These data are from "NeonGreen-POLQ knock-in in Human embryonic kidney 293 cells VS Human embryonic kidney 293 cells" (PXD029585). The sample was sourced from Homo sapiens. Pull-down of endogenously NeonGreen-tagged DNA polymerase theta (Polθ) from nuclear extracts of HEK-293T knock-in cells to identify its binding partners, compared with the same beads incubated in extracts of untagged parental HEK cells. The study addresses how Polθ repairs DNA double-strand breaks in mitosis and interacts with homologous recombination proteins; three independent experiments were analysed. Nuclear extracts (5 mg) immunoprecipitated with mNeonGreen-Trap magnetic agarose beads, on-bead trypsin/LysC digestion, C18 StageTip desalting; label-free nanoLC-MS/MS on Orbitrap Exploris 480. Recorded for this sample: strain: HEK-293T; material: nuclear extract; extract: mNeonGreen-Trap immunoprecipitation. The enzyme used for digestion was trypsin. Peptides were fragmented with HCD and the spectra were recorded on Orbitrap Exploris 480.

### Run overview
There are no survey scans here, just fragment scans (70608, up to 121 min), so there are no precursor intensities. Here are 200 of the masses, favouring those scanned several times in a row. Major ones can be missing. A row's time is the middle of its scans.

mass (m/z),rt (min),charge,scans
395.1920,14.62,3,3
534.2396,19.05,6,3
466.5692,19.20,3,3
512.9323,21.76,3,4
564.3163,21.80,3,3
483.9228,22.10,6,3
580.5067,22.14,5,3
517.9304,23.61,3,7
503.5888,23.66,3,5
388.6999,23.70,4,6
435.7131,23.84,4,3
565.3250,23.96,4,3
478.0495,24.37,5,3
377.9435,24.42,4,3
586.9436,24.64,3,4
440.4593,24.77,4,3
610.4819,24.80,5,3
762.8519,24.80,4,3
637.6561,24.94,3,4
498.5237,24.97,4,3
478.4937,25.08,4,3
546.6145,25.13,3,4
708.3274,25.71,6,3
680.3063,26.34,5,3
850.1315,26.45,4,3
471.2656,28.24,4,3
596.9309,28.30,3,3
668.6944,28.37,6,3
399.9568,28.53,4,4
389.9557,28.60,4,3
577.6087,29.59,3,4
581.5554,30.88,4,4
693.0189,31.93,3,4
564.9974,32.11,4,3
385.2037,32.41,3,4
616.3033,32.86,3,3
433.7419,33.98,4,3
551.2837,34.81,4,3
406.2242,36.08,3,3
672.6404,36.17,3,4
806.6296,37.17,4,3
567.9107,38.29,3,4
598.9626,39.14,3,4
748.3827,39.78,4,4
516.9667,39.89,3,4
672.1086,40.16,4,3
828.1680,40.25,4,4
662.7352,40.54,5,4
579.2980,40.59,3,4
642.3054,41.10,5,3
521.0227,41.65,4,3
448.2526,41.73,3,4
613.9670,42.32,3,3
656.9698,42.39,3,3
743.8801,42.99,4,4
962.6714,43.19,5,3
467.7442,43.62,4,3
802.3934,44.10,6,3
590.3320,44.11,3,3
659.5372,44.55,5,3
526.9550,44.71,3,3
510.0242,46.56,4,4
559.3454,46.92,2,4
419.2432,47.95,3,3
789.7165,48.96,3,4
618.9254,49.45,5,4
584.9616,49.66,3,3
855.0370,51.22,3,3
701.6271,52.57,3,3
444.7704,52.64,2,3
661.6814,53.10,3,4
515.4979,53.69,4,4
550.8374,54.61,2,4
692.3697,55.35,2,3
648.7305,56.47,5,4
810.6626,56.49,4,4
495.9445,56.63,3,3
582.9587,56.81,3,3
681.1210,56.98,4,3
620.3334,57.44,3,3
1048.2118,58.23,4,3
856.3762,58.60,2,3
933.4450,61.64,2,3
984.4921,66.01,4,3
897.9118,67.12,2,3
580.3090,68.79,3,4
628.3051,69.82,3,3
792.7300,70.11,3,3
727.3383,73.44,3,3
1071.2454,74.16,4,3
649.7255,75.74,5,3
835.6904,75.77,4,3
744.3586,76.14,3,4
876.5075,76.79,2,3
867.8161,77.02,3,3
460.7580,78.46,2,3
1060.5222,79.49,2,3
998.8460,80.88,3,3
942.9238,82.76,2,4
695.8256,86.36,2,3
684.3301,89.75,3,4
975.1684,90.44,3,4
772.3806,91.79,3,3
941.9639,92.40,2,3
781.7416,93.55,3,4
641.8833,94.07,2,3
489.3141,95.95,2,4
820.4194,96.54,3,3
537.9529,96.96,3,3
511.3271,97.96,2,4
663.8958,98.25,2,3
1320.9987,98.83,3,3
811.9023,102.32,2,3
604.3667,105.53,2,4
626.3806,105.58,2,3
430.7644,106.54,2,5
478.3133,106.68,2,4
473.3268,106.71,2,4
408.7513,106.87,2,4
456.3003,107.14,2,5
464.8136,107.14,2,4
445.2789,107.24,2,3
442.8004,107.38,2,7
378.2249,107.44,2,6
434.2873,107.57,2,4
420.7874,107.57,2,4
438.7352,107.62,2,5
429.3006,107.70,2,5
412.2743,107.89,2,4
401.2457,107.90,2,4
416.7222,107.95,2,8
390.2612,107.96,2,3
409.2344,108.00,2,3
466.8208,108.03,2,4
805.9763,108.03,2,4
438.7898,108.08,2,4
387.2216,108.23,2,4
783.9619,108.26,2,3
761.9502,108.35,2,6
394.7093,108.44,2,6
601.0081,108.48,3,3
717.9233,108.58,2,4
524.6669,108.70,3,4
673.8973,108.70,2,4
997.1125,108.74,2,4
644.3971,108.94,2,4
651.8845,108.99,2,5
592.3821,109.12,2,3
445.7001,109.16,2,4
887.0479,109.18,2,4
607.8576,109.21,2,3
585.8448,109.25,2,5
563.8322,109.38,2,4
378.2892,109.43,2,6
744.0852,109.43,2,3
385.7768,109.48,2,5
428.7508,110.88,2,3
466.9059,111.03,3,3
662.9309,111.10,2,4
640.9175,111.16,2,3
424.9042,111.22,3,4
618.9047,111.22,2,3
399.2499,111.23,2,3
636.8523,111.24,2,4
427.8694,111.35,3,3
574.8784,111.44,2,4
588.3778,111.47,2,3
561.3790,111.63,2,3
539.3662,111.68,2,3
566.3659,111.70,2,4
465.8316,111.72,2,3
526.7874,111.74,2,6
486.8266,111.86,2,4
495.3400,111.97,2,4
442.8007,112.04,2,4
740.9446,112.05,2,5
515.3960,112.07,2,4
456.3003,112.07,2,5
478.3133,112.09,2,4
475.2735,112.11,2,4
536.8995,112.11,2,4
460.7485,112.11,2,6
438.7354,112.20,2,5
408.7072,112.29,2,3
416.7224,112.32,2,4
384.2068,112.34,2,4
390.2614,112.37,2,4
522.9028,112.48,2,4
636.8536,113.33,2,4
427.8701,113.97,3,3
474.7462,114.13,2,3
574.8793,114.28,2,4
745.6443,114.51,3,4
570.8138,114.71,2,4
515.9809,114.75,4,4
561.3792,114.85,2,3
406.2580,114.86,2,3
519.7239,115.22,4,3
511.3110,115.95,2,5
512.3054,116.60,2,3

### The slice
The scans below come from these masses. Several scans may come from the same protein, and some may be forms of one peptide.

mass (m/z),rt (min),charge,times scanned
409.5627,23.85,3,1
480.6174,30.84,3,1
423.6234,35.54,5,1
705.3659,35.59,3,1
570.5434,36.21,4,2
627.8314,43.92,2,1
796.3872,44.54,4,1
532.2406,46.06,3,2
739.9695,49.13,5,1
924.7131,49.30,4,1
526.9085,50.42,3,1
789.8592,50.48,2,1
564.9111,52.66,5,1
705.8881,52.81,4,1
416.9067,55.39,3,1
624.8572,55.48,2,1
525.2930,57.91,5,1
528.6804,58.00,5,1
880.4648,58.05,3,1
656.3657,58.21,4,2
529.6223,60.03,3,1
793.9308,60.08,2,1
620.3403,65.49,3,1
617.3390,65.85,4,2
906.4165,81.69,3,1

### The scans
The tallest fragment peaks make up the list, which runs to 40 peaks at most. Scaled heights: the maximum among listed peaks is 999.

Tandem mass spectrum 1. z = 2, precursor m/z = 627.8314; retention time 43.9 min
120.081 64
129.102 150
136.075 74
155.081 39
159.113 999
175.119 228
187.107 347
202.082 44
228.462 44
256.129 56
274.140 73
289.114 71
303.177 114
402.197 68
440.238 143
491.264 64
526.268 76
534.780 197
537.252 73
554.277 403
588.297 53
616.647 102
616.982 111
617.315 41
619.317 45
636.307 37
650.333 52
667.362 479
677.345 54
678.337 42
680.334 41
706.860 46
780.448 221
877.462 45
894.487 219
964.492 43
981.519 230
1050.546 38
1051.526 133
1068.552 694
Sequence: SVSSNLINHQR
Posterior probability: 99%
Source protein: Zinc finger protein 629 (ZNF629, Q9UEG4)
What each peak is: 159.113: a2 | 1068.552: y9 | 667.362: y5 | 554.277: y4 | 187.107: b2 | 981.519: y8 | 175.119: y1 | 780.448: y6 | 894.487: y7 | 534.780: y9²⁺ | 440.238: y3 | 1051.526: y9-NH3 | 303.177: y2 | 526.268: y9-NH3²⁺ | 274.140: b3 | 537.252: y4-NH3 | 289.114: SSN internal | 402.197: SSNL internal | 491.264: y8²⁺ | 256.129: b3-H2O | 588.297: b6 | 650.333: y5-NH3 | 619.317: precursor-NH3²⁺ | 877.462: y7-NH3 | 202.082: SN internal | 964.492: y8-NH3 | 1050.546: y9-H2O

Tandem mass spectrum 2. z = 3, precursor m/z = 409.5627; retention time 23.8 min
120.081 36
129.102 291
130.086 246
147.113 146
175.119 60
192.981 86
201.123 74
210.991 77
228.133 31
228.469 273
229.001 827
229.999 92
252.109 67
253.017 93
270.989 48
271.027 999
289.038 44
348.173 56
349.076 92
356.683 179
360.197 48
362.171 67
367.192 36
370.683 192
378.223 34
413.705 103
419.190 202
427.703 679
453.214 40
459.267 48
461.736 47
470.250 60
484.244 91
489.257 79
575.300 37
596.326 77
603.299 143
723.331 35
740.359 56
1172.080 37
Sequence: RFGQNHNLLK
Posterior probability: 99%
Source protein: Zinc finger protein 629 (ZNF629, Q9UEG4)
What each peak is: 427.703: b7²⁺ | 129.102: y1-H2O | 130.086: y1-NH3 | 419.190: b7-NH3²⁺ | 370.683: b6²⁺ | 147.113: y1 | 603.299: b5 | 484.244: b8²⁺ | 489.257: b4 | 362.171: b6-NH3²⁺ | 740.359: b6 | 120.081: imm F | 723.331: b6-NH3

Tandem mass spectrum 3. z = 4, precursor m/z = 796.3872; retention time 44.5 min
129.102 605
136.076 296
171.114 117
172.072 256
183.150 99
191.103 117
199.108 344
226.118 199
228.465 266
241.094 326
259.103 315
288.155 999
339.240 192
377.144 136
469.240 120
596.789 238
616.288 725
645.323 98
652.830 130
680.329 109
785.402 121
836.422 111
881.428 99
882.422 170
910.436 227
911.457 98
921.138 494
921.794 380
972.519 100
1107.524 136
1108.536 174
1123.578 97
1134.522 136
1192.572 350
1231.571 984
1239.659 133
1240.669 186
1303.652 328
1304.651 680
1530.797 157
Sequence: GNSYPGAAEGRAEAPGQPLKPPEGQEGFSQR
Posterior probability: 60%
Source protein: Zinc finger protein 629 (ZNF629, Q9UEG4), if the peptide is right
What each peak is: 1231.571: y11 | 616.288: y11²⁺ | 921.138: y27³⁺ | 241.094: b3-H2O | 259.103: b3 | 136.076: imm Y | 172.072: b2 | 226.118: PGA internal | 339.240: PLK internal | 1134.522: y10 | 785.402: y14²⁺ | 680.329: y12²⁺

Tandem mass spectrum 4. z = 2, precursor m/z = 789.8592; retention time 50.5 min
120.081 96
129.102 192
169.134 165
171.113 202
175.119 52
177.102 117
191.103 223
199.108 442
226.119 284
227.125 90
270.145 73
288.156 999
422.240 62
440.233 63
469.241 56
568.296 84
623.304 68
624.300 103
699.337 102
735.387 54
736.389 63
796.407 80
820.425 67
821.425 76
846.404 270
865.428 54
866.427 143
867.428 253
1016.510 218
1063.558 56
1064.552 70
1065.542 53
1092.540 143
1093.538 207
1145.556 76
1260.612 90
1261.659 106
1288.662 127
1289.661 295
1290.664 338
Sequence: GFNDEGIFMQHQR
Posterior probability: 99%
Source protein: Zinc finger protein 629 (ZNF629, Q9UEG4)
What each peak is: 846.404: y6 | 1016.510: y8 | 177.102: a2 | 699.337: y5 | 120.081: imm F | 568.296: y4 | 1145.556: y9 | 440.233: y3 | 175.119: y1

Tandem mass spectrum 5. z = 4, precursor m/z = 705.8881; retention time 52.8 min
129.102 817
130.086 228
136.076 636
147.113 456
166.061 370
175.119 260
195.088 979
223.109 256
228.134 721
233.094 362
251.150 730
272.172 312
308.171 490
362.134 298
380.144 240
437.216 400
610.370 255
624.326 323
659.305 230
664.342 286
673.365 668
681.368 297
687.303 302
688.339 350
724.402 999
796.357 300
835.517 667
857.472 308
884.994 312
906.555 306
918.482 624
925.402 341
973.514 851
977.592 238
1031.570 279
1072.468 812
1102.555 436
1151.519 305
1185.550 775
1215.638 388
Sequence: IHIGENPYKNADGLIAHAAPKPPQLR
Posterior probability: 90%
Source protein: Zinc finger protein 629 (ZNF629, Q9UEG4)
What each peak is: 251.150: b2 | 835.517: y7 | 136.076: imm Y | 308.171: HIG internal | 437.216: HIGE internal | 884.994: y17²⁺ | 857.472: y24³⁺ | 906.555: y8 | 664.342: b6 | 175.119: y1 | 610.370: y5 | 977.592: y9
Likely also present: VQIFEYNENTR (2+, m/z 706.84): 228.134: b2 | 796.357: y6 | 925.402: y7 | 1072.468: y8 | 1185.550: y9

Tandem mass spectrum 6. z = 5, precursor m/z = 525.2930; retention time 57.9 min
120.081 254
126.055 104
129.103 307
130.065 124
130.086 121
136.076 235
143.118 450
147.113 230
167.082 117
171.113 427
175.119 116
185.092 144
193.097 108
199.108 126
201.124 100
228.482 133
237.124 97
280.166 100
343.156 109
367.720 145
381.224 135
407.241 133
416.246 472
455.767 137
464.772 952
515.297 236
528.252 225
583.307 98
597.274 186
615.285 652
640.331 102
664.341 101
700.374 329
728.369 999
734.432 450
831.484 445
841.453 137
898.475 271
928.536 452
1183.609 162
Sequence: RAQGDSLLGLGDPSLLTPPPGAKPHK
Posterior probability: 90%
Source protein: Zinc finger protein 629 (ZNF629, Q9UEG4)
What each peak is: 728.369: b7 | 464.772: y9²⁺ | 615.285: b6 | 416.246: y8²⁺ | 928.536: y9 | 734.432: y7 | 143.118: LG-CO internal | 831.484: y8 | 171.113: LG internal | 700.374: a7 | 129.103: y1-H2O | 898.475: b9 | 515.297: y10²⁺ | 147.113: y1 | 528.252: b5 | 597.274: b6-H2O | 1183.609: b12 | 367.720: y7²⁺ | 185.092: PS internal | 841.453: b8 | 381.224: y3 | 199.108: TP internal | 130.086: y1-NH3 | 167.082: PS-H2O internal | 201.124: SL internal | 583.307: b12-H2O²⁺

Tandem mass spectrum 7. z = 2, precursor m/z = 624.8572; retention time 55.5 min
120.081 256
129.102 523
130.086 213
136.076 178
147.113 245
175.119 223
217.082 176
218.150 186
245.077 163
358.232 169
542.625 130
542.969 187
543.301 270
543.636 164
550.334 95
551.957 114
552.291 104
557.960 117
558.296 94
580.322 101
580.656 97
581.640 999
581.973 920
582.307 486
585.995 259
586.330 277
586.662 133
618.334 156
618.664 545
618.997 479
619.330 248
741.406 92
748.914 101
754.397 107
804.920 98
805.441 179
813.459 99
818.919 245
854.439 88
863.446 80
Sequence: ASFLDRVALTR
Posterior probability: 60%
Source protein: Zinc finger protein 629 (ZNF629, Q9UEG4), if the peptide is right
What each peak is: 120.081: imm F | 175.119: y1 | 358.232: y6²⁺ | 580.322: y10-H2O²⁺ | 813.459: y7-NH3

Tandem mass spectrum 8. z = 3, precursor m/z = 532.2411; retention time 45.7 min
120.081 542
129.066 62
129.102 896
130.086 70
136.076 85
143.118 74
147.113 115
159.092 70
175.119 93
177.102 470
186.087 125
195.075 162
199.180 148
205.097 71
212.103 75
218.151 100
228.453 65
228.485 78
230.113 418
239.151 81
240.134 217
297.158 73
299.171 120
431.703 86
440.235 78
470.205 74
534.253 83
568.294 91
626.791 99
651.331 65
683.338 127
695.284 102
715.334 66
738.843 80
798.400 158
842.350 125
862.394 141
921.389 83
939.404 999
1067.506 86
Relative to scan 4, this peptide measures about 16.00 Da heavier. Shared peaks include that scan's y1, y3 and y4. Moved by the same mass: scan 4's y5 to 715.334, y6 to 862.394.
Sequence: GFNDEGIFM[Oxidation]QHQR
Posterior probability: 99%
Source protein: Zinc finger protein 629 (ZNF629, Q9UEG4)
What each peak is: 120.081: imm F | 177.102: a2 | 798.400: y6-CH4SO | 862.394: y6 | 175.119: y1 | 568.294: y4 | 431.703: y6²⁺ | 440.235: y3 | 205.097: b2 | 715.334: y5 | 651.331: y5-CH4SO

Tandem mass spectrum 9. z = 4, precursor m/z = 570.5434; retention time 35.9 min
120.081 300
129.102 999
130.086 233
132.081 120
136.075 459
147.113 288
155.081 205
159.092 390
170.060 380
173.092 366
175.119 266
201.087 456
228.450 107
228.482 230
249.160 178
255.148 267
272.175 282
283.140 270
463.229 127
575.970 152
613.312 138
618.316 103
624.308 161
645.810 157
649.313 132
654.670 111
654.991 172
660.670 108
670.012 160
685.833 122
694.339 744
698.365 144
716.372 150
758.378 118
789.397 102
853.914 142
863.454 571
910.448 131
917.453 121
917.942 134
Sequence: AEAPGQPLKPPEGQEGFSQRR
Posterior probability: 90%
Source protein: Zinc finger protein 629 (ZNF629, Q9UEG4)
What each peak is: 694.339: y12²⁺ | 863.454: y15²⁺ | 201.087: b2 | 173.092: a2 | 120.081: imm F | 283.140: PGQ internal | 175.119: y1 | 670.012: y18³⁺ | 645.810: y11²⁺ | 575.970: y15³⁺ | 463.229: y12³⁺ | 685.833: y12-NH3²⁺ | 758.378: y13²⁺

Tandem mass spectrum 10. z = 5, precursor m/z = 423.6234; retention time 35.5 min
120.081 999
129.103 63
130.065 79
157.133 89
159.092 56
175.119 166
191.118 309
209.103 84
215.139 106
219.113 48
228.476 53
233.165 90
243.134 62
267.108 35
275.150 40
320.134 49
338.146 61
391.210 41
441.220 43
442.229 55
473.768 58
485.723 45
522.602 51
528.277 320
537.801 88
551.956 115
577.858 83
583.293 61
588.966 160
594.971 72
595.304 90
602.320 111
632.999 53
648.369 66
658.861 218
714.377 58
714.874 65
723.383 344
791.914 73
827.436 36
Sequence: AFLEAHELEQHRVIHER
Posterior probability: 99%
Source protein: Zinc finger protein 629 (ZNF629, Q9UEG4)
What each peak is: 120.081: imm F | 723.383: y11²⁺ | 528.277: y12³⁺ | 191.118: a2 | 658.861: y10²⁺ | 175.119: y1 | 551.956: y13³⁺ | 602.320: y9²⁺ | 215.139: LE-CO internal | 595.304: y14³⁺ isotope | 537.801: y8²⁺ | 209.103: AH internal | 791.914: y12²⁺ | 594.971: y14³⁺ | 714.874: y11-NH3²⁺ | 243.134: LE internal | 338.146: EAH internal | 714.377: y11-H2O²⁺ | 473.768: y7²⁺ | 320.134: EAH-H2O internal | 219.113: b2 | 441.220: y3 | 827.436: y13²⁺ | 267.108: HE internal

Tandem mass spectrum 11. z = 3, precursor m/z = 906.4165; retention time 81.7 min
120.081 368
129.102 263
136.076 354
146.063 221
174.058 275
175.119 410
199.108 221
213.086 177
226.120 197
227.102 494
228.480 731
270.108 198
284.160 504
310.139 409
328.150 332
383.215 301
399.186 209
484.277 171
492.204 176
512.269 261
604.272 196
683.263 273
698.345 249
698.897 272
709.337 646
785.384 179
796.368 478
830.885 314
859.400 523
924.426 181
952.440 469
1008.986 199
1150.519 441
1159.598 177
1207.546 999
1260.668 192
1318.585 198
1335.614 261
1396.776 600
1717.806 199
Sequence: [Acetyl]-MEPETALWGPDLQGPEQSPNDAHR
Posterior probability: 99%
Source protein: Zinc finger protein 629 (ZNF629, Q9UEG4)
What each peak is: 1207.546: y11 | 709.337: y6 | 859.400: y16²⁺ | 227.102: EP internal | 796.368: y7 | 952.440: y17²⁺ | 1150.519: y10 | 175.119: y1 | 310.139: PET-H2O internal | 328.150: PET internal | 830.885: y15²⁺ | 383.215: y3 | 174.058: b1 | 683.263: b6-H2O | 512.269: PETAL internal | 1335.614: y12 | 146.063: a1 | 199.108: EP-CO internal | 399.186: PETA internal | 1717.806: y16 | 1008.986: y18²⁺ | 270.108: GPD internal | 1318.585: y12-NH3 | 604.272: y11²⁺ | 924.426: y8 | 213.086: PD internal

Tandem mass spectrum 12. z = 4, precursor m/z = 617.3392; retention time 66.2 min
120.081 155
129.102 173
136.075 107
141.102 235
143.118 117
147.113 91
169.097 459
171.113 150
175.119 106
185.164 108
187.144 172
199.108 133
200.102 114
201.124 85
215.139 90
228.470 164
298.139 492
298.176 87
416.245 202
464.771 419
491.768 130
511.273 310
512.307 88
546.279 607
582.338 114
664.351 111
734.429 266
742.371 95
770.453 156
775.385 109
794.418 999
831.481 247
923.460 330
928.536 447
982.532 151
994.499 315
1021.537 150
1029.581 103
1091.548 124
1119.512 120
Against scan 6, this peptide measures about 156.10 Da lighter. The peaks in common include that scan's y1, y7, y8, y8²⁺, y9 and y9²⁺. Moved by the same mass: scan 6's b9 to 742.371 (b8 here).
Sequence: AQGDSLLGLGDPSLLTPPPGAKPHK
Posterior probability: 90%
Source protein: Zinc finger protein 629 (ZNF629, Q9UEG4)
What each peak is: 928.536: y9 | 464.771: y9²⁺ | 734.429: y7 | 831.481: y8 | 416.245: y8²⁺ | 129.102: y1-H2O | 200.102: b2 | 1029.581: y10 | 742.371: b8 | 147.113: y1 | 512.307: PSLLT internal | 298.176: PSL internal
Likely also present: AAPAEPDFIFR (2+, m/z 617.32): 175.119: y1 | 582.338: y4 | 794.418: y6 | 923.460: y7 | 994.499: y8 | 1091.548: y9

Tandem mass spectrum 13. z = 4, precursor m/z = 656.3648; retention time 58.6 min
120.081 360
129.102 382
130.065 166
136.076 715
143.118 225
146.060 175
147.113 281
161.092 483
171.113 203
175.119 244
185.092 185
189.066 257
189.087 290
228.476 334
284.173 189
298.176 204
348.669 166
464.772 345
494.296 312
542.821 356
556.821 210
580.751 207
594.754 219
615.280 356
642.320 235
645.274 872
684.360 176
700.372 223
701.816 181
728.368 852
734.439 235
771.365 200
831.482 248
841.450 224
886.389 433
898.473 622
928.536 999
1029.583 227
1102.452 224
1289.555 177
The same neutral mass as scan 6, in a different charge state. Shared peaks include scan 6's b6, b7, b8, b9, y1, y8, y9 and y9²⁺.
Sequence: RAQGDSLLGLGDPSLLTPPPGAKPHK
Posterior probability: 90%
Source protein: Zinc finger protein 629 (ZNF629, Q9UEG4)
What each peak is: 928.536: y9 | 728.368: b7 | 898.473: b9 | 129.102: y1-H2O | 615.280: b6 | 464.772: y9²⁺ | 147.113: y1 | 831.482: y8 | 1029.583: y10 | 841.450: b8 | 700.372: a7 | 298.176: PSL internal | 284.173: y2

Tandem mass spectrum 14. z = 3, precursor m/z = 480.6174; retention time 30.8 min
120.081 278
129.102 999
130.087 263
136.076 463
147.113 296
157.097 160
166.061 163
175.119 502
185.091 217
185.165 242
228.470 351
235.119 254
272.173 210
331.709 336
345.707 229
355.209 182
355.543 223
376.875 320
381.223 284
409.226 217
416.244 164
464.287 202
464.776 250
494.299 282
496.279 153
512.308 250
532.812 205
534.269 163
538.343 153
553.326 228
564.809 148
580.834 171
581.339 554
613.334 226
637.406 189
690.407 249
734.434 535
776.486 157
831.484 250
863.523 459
Compared with scan 12, this peptide measures about 1026.50 Da lighter. Recurring here: that scan's y1, y7, y8, y8²⁺ and y9²⁺.
Sequence: PSLLTPPPGAKPHK
Posterior probability: 90%
Source protein: Zinc finger protein 629 (ZNF629, Q9UEG4)
What each peak is: 129.102: y1-H2O | 734.434: y7 | 147.113: y1 | 381.223: y3 | 494.299: b5-H2O | 130.087: y1-NH3 | 464.776: y9²⁺ | 831.484: y8 | 512.308: b5 | 185.091: b2 | 416.244: y8²⁺ | 157.097: a2

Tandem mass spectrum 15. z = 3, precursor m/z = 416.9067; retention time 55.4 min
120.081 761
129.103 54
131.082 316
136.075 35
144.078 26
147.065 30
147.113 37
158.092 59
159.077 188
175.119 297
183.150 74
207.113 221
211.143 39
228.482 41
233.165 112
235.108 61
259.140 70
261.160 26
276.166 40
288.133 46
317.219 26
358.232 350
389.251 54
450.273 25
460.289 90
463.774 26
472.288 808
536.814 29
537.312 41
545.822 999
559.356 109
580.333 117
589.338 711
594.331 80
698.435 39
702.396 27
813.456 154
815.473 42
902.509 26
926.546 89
Sequence: ASFLDRVALTR
Posterior probability: 99%
Source protein: Zinc finger protein 629 (ZNF629, Q9UEG4)
What each peak is: 545.822: y9²⁺ | 472.288: y8²⁺ | 120.081: imm F | 589.338: y10²⁺ | 358.232: y6²⁺ | 131.082: a2 | 175.119: y1 | 207.113: SF-CO internal | 159.077: b2 | 813.456: y7-NH3 | 580.333: y10-H2O²⁺ | 233.165: FL-CO internal | 559.356: y5 | 460.289: y4 | 926.546: y8-NH3 | 259.140: y2-NH3 | 235.108: SF internal | 158.092: y1-NH3 | 389.251: y3 | 288.133: b3-H2O | 537.312: y9-NH3²⁺ | 276.166: y2 | 698.435: y6-NH3 | 536.814: y9-H2O²⁺ | 463.774: y8-NH3²⁺ | 261.160: FL internal

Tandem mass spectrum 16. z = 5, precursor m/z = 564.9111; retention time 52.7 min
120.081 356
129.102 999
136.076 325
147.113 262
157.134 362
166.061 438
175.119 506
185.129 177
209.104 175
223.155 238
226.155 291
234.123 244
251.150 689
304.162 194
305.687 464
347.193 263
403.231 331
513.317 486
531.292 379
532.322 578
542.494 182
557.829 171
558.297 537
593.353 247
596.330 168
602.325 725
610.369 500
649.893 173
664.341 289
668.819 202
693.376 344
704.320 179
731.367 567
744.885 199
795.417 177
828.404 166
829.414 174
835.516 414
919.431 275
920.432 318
Same neutral mass as scan 5, at another charge and at about the same time. The peaks in common include that scan's b2, b6, y1, y5 and y7.
Sequence: IHIGENPYKNADGLIAHAAPKPPQLR
Posterior probability: 90%
Source protein: Zinc finger protein 629 (ZNF629, Q9UEG4)
What each peak is: 251.150: b2 | 175.119: y1 | 610.369: y5 | 513.317: y4 | 305.687: y5²⁺ | 835.516: y7 | 136.076: imm Y | 664.341: b6 | 593.353: y11²⁺ | 223.155: a2 | 649.893: y12²⁺ | 557.829: y10²⁺
Likely also present: ALQEESLGMEAQVER (3+, m/z 563.94): 185.129: b2 | 304.162: y2 | 403.231: y3 | 531.292: y4 | 602.325: y5 | 731.367: y6 | 919.431: y8

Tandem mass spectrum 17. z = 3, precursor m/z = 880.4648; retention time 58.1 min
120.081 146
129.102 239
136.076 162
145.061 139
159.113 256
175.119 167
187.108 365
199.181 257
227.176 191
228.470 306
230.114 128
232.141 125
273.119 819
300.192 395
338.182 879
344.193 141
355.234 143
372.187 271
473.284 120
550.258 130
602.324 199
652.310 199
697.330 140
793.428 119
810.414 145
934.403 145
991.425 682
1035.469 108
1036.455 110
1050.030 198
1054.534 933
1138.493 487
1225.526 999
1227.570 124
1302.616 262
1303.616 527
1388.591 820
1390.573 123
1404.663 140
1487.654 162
Sequence: SVLLQHQLTHGNEKPFLFPDYR
Posterior probability: 90%
Source protein: Zinc finger protein 629 (ZNF629, Q9UEG4)
What each peak is: 1054.534: y8 | 338.182: y2 | 300.192: b3 | 187.108: b2 | 372.187: NEK internal | 159.113: a2 | 1050.030: y17²⁺ | 175.119: y1 | 136.076: imm Y | 120.081: imm F | 810.414: y6 | 355.234: LLQ internal | 697.330: y5 | 550.258: y4 | 793.428: b14²⁺

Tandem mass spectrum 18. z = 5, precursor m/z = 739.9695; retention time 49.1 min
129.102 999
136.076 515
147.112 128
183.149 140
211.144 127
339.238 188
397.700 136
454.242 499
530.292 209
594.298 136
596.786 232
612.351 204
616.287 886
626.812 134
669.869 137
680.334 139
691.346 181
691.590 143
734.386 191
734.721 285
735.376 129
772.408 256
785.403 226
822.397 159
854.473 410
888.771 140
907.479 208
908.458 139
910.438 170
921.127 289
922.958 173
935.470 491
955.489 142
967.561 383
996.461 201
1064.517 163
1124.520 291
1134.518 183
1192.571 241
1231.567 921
Sequence: LPFRGNSYPGAAEGRAEAPGQPLKPPEGQEGFSQR
Posterior probability: 90%
Source protein: Zinc finger protein 629 (ZNF629, Q9UEG4)
What each peak is: 1231.567: y11 | 616.287: y11²⁺ | 136.076: imm Y | 935.470: b8 | 921.127: y27³⁺ | 772.408: b7 | 785.403: y14²⁺ | 907.479: a8 | 339.238: PLK internal | 1134.518: y10 | 922.958: b18²⁺ | 888.771: y26³⁺ | 183.149: a2 | 680.334: y12²⁺ | 594.298: y5 | 211.144: b2
Likely also present: RNVLELEIKQDYTSPGTQK (3+, m/z 740.40): 147.112: y1 | 530.292: y5 | 854.473: b7 | 967.561: b8 | 996.461: y9 | 1124.520: y10

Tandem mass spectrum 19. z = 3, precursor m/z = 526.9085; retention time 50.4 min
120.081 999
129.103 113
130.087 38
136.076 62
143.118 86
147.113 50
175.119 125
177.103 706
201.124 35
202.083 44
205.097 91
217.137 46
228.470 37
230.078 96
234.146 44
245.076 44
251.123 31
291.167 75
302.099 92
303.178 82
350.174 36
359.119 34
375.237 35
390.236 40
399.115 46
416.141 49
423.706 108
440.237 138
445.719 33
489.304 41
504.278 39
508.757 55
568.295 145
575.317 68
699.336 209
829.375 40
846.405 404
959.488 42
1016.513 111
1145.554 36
The same neutral mass as scan 4, in a different charge state and at about the same time. The peaks in common include that scan's y1, y3, y4, y5, y6, y8 and y9.
Sequence: GFNDEGIFMQHQR
Posterior probability: 99%
Source protein: Zinc finger protein 629 (ZNF629, Q9UEG4)
What each peak is: 120.081: imm F | 177.103: a2 | 846.405: y6 | 699.336: y5 | 568.295: y4 | 440.237: y3 | 175.119: y1 | 1016.513: y8 | 423.706: y6²⁺ | 230.078: ND internal | 302.099: DEG internal | 205.097: b2 | 303.178: y2 | 508.757: y8²⁺ | 416.141: NDEG internal | 202.083: ND-CO internal | 245.076: DE internal | 959.488: y7 | 829.375: y6-NH3 | 1145.554: y9 | 350.174: y5²⁺ | 359.119: NDE internal

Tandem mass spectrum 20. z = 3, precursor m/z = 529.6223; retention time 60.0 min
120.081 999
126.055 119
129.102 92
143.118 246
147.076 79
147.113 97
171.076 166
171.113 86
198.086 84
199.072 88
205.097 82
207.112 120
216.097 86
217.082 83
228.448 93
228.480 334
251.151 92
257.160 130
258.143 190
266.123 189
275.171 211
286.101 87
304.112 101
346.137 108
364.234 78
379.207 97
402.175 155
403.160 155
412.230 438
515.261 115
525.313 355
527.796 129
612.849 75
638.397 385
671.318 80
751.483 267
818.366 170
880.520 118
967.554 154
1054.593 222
Sequence: QSFGLSSELLLHQK
Posterior probability: 99%
Source protein: Zinc finger protein 629 (ZNF629, Q9UEG4)
What each peak is: 120.081: imm F | 412.230: y3 | 638.397: y5 | 525.313: y4 | 751.483: y6 | 143.118: GL-CO internal | 1054.593: y9 | 275.171: y2 | 258.143: y2-NH3 | 266.123: HQ internal | 818.366: b8-H2O | 403.160: b4-NH3 | 402.175: b4-H2O | 967.554: y8 | 257.160: y2-H2O | 527.796: y9²⁺ | 880.520: y7 | 515.261: b5-H2O | 346.137: b3-NH3 | 304.112: SSE internal | 379.207: LHQ internal | 147.113: y1 | 251.151: LH internal | 129.102: y1-H2O | 199.072: b2-NH3 | 286.101: SSE-H2O internal | 171.113: GL internal | 216.097: b2 | 198.086: b2-H2O | 217.082: SE internal | 205.097: FG internal | 364.234: LLH internal | 612.849: y11²⁺

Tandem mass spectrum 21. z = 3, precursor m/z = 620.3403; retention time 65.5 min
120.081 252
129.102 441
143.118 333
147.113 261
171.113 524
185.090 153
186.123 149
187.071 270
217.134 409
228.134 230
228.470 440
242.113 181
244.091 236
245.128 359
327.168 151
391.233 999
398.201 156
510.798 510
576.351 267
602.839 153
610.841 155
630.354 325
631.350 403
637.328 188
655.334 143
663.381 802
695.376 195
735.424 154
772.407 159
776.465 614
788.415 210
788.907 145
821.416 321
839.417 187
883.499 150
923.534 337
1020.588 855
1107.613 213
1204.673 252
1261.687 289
Sequence: IGLGEGAGPSPFLSGKPFK
Posterior probability: 99%
Source protein: Zinc finger protein 629 (ZNF629, Q9UEG4)
What each peak is: 391.233: y3 | 1020.588: y9 | 663.381: y6 | 776.465: y7 | 171.113: b2 | 510.798: y9²⁺ | 129.102: y1-H2O | 217.134: PF-CO internal | 631.350: y12²⁺ | 245.128: PF internal | 923.534: y8 | 143.118: a2 | 821.416: b10-H2O | 1261.687: y12 | 187.071: GE internal | 576.351: y5 | 147.113: y1 | 1204.673: y11 | 120.081: imm F | 244.091: GEG internal | 228.134: GLG internal | 1107.613: y10 | 788.415: y16²⁺ | 695.376: y14²⁺ | 637.328: b8-H2O | 839.417: b10 | 242.113: GPS internal | 185.090: PS internal | 602.839: y11²⁺ | 186.123: GK internal | 655.334: b8

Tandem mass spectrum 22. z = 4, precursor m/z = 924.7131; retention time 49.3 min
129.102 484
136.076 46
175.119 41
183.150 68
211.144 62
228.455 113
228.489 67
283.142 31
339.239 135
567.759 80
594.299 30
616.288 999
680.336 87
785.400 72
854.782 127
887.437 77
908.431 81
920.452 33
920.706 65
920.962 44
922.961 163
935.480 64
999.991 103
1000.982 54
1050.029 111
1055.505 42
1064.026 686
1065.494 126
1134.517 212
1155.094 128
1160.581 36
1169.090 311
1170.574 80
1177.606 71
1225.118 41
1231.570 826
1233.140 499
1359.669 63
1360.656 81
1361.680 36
Same neutral mass as scan 18, at another charge and at about the same time. Recurring here: that scan's b8, b18²⁺, y5, y10, y11, y11²⁺, y12²⁺ and y14²⁺.
Sequence: LPFRGNSYPGAAEGRAEAPGQPLKPPEGQEGFSQR
Posterior probability: 90%
Source protein: Zinc finger protein 629 (ZNF629, Q9UEG4)
What each peak is: 616.288: y11²⁺ | 1231.570: y11 | 1064.026: b21²⁺ | 1233.140: b24²⁺ | 1169.090: b23²⁺ | 1134.517: y10 | 922.961: b18²⁺ | 339.239: PLK internal | 854.782: b25³⁺ | 999.991: b20²⁺ | 680.336: y12²⁺ | 1360.656: b13 | 908.431: y8 | 567.759: y10²⁺ | 887.437: b17²⁺ | 785.400: y14²⁺ | 183.150: a2 | 920.706: precursor-NH3⁴⁺ isotope | 935.480: b8 | 1359.669: y12 | 211.144: b2 | 136.076: imm Y | 920.962: precursor-NH3⁴⁺ 2nd isotope | 1055.505: b21-NH3²⁺ | 175.119: y1 | 1160.581: b11 | 920.452: precursor-NH3⁴⁺ | 283.142: PGQ internal | 594.299: y5

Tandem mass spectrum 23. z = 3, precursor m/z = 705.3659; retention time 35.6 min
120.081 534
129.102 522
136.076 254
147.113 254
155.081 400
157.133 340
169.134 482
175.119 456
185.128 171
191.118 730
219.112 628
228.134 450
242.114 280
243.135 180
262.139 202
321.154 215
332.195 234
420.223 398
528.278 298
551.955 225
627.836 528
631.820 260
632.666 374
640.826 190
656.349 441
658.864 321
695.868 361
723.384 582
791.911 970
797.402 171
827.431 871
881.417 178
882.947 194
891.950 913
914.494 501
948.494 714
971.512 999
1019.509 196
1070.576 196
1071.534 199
The same neutral mass as scan 10, in a different charge state and at about the same time. The peaks in common include scan 10's b2, y1, y10²⁺, y11²⁺, y12²⁺ and y13²⁺.
Sequence: AFLEAHELEQHRVIHER
Posterior probability: 90%
Source protein: Zinc finger protein 629 (ZNF629, Q9UEG4)
What each peak is: 791.911: y12²⁺ | 891.950: y14²⁺ | 827.431: y13²⁺ | 191.118: a2 | 948.494: y15²⁺ | 219.112: b2 | 723.384: y11²⁺ | 120.081: imm F | 175.119: y1 | 632.666: y15³⁺ | 658.864: y10²⁺ | 332.195: b3 | 882.947: y14-H2O²⁺ | 243.135: LE internal

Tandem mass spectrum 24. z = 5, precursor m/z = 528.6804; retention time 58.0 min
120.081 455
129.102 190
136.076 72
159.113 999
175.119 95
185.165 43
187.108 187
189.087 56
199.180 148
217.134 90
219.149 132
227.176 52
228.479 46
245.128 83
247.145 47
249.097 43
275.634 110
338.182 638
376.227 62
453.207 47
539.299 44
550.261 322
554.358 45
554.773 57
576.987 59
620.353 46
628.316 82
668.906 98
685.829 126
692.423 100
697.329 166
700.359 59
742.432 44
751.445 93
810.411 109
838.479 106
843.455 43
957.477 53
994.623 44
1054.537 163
The same neutral mass as scan 17, at another charge and at about the same time. Recurring here: scan 17's b2, y1, y2, y4, y5, y6 and y8.
Sequence: SVLLQHQLTHGNEKPFLFPDYR
Posterior probability: 90%
Source protein: Zinc finger protein 629 (ZNF629, Q9UEG4)
What each peak is: 159.113: a2 | 338.182: y2 | 120.081: imm F | 550.261: y4 | 187.108: b2 | 697.329: y5 | 1054.537: y8 | 199.180: LL-CO internal | 275.634: y4²⁺ | 810.411: y6 | 175.119: y1 | 217.134: PF-CO internal | 245.128: PF internal | 136.076: imm Y | 700.359: y17³⁺ | 957.477: y7 | 227.176: LL internal | 453.207: y3

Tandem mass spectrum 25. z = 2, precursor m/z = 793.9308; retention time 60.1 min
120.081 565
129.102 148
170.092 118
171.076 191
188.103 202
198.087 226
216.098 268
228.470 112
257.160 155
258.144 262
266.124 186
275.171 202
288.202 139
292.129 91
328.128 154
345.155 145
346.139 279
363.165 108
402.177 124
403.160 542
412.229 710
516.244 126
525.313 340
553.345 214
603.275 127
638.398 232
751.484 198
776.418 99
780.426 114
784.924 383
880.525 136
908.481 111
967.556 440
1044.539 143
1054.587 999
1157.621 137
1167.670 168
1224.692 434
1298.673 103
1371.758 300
The same neutral mass as scan 20, in a different charge state and at about the same time. Shared peaks include scan 20's y2, y3, y4, y5, y6, y7, y8 and y9.
Sequence: QSFGLSSELLLHQK
Posterior probability: 99%
Source protein: Zinc finger protein 629 (ZNF629, Q9UEG4)
What each peak is: 1054.587: y9 | 412.229: y3 | 120.081: imm F | 403.160: b4-NH3 | 967.556: y8 | 1224.692: y11 | 784.924: precursor-H2O²⁺ | 525.313: y4 | 1371.758: y12 | 346.139: b3-NH3 | 216.098: b2 | 258.144: y2-NH3 | 638.398: y5 | 198.087: b2-H2O | 188.103: a2 | 275.171: y2 | 751.484: y6 | 266.124: HQ internal | 1167.670: y10 | 257.160: y2-H2O | 129.102: y1-H2O | 345.155: b3-H2O | 1044.539: b10-H2O | 1157.621: b11-H2O | 880.525: y7 | 603.275: b6-NH3 | 516.244: b5-NH3 | 402.177: b4-H2O | 363.165: b3 | 292.129: SFG internal

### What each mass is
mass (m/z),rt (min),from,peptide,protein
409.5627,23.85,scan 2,RFGQNHNLLK,ZNF629
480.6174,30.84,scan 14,PSLLTPPPGAKPHK,ZNF629
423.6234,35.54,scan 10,AFLEAHELEQHRVIHER,ZNF629
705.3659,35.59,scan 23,AFLEAHELEQHRVIHER,ZNF629
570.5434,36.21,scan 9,AEAPGQPLKPPEGQEGFSQRR,ZNF629
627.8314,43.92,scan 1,SVSSNLINHQR,ZNF629
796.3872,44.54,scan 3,GNSYPGAAEGRAEAPGQPLKPPEGQEGFSQR (uncertain),"ZNF629, if the peptide is right"
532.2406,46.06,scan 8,GFNDEGIFM[Oxidation]QHQR,ZNF629
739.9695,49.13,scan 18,LPFRGNSYPGAAEGRAEAPGQPLKPPEGQEGFSQR,ZNF629
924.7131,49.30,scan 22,LPFRGNSYPGAAEGRAEAPGQPLKPPEGQEGFSQR,ZNF629
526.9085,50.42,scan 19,GFNDEGIFMQHQR,ZNF629
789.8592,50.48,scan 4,GFNDEGIFMQHQR,ZNF629
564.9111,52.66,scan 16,IHIGENPYKNADGLIAHAAPKPPQLR,ZNF629
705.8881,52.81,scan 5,IHIGENPYKNADGLIAHAAPKPPQLR,ZNF629
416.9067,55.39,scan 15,ASFLDRVALTR,ZNF629
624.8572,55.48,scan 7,ASFLDRVALTR (uncertain),"ZNF629, if the peptide is right"
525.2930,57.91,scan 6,RAQGDSLLGLGDPSLLTPPPGAKPHK,ZNF629
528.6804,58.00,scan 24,SVLLQHQLTHGNEKPFLFPDYR,ZNF629
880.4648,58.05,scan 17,SVLLQHQLTHGNEKPFLFPDYR,ZNF629
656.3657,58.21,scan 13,RAQGDSLLGLGDPSLLTPPPGAKPHK,ZNF629
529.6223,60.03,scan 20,QSFGLSSELLLHQK,ZNF629
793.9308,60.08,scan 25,QSFGLSSELLLHQK,ZNF629
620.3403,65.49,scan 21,IGLGEGAGPSPFLSGKPFK,ZNF629
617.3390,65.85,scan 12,AQGDSLLGLGDPSLLTPPPGAKPHK,ZNF629
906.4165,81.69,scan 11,[Acetyl]-MEPETALWGPDLQGPEQSPNDAHR,ZNF629

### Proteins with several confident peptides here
- Scans 1, 2, 4, 5, 6, 8, 9, 10, 11, 12, 13, 14, 15, 16, 17, 18, 19, 20, 21, 22, 23, 24 and 25: 15 peptides of Zinc finger protein 629 (ZNF629, Q9UEG4). These scans cover residues 1-24, 298-307, 412-422, 522-538, 545-570, 577-615, 619-654, 675-715, 721-734 and 775-785 of its 869 residues. Scans 3 and 7 may belong here too.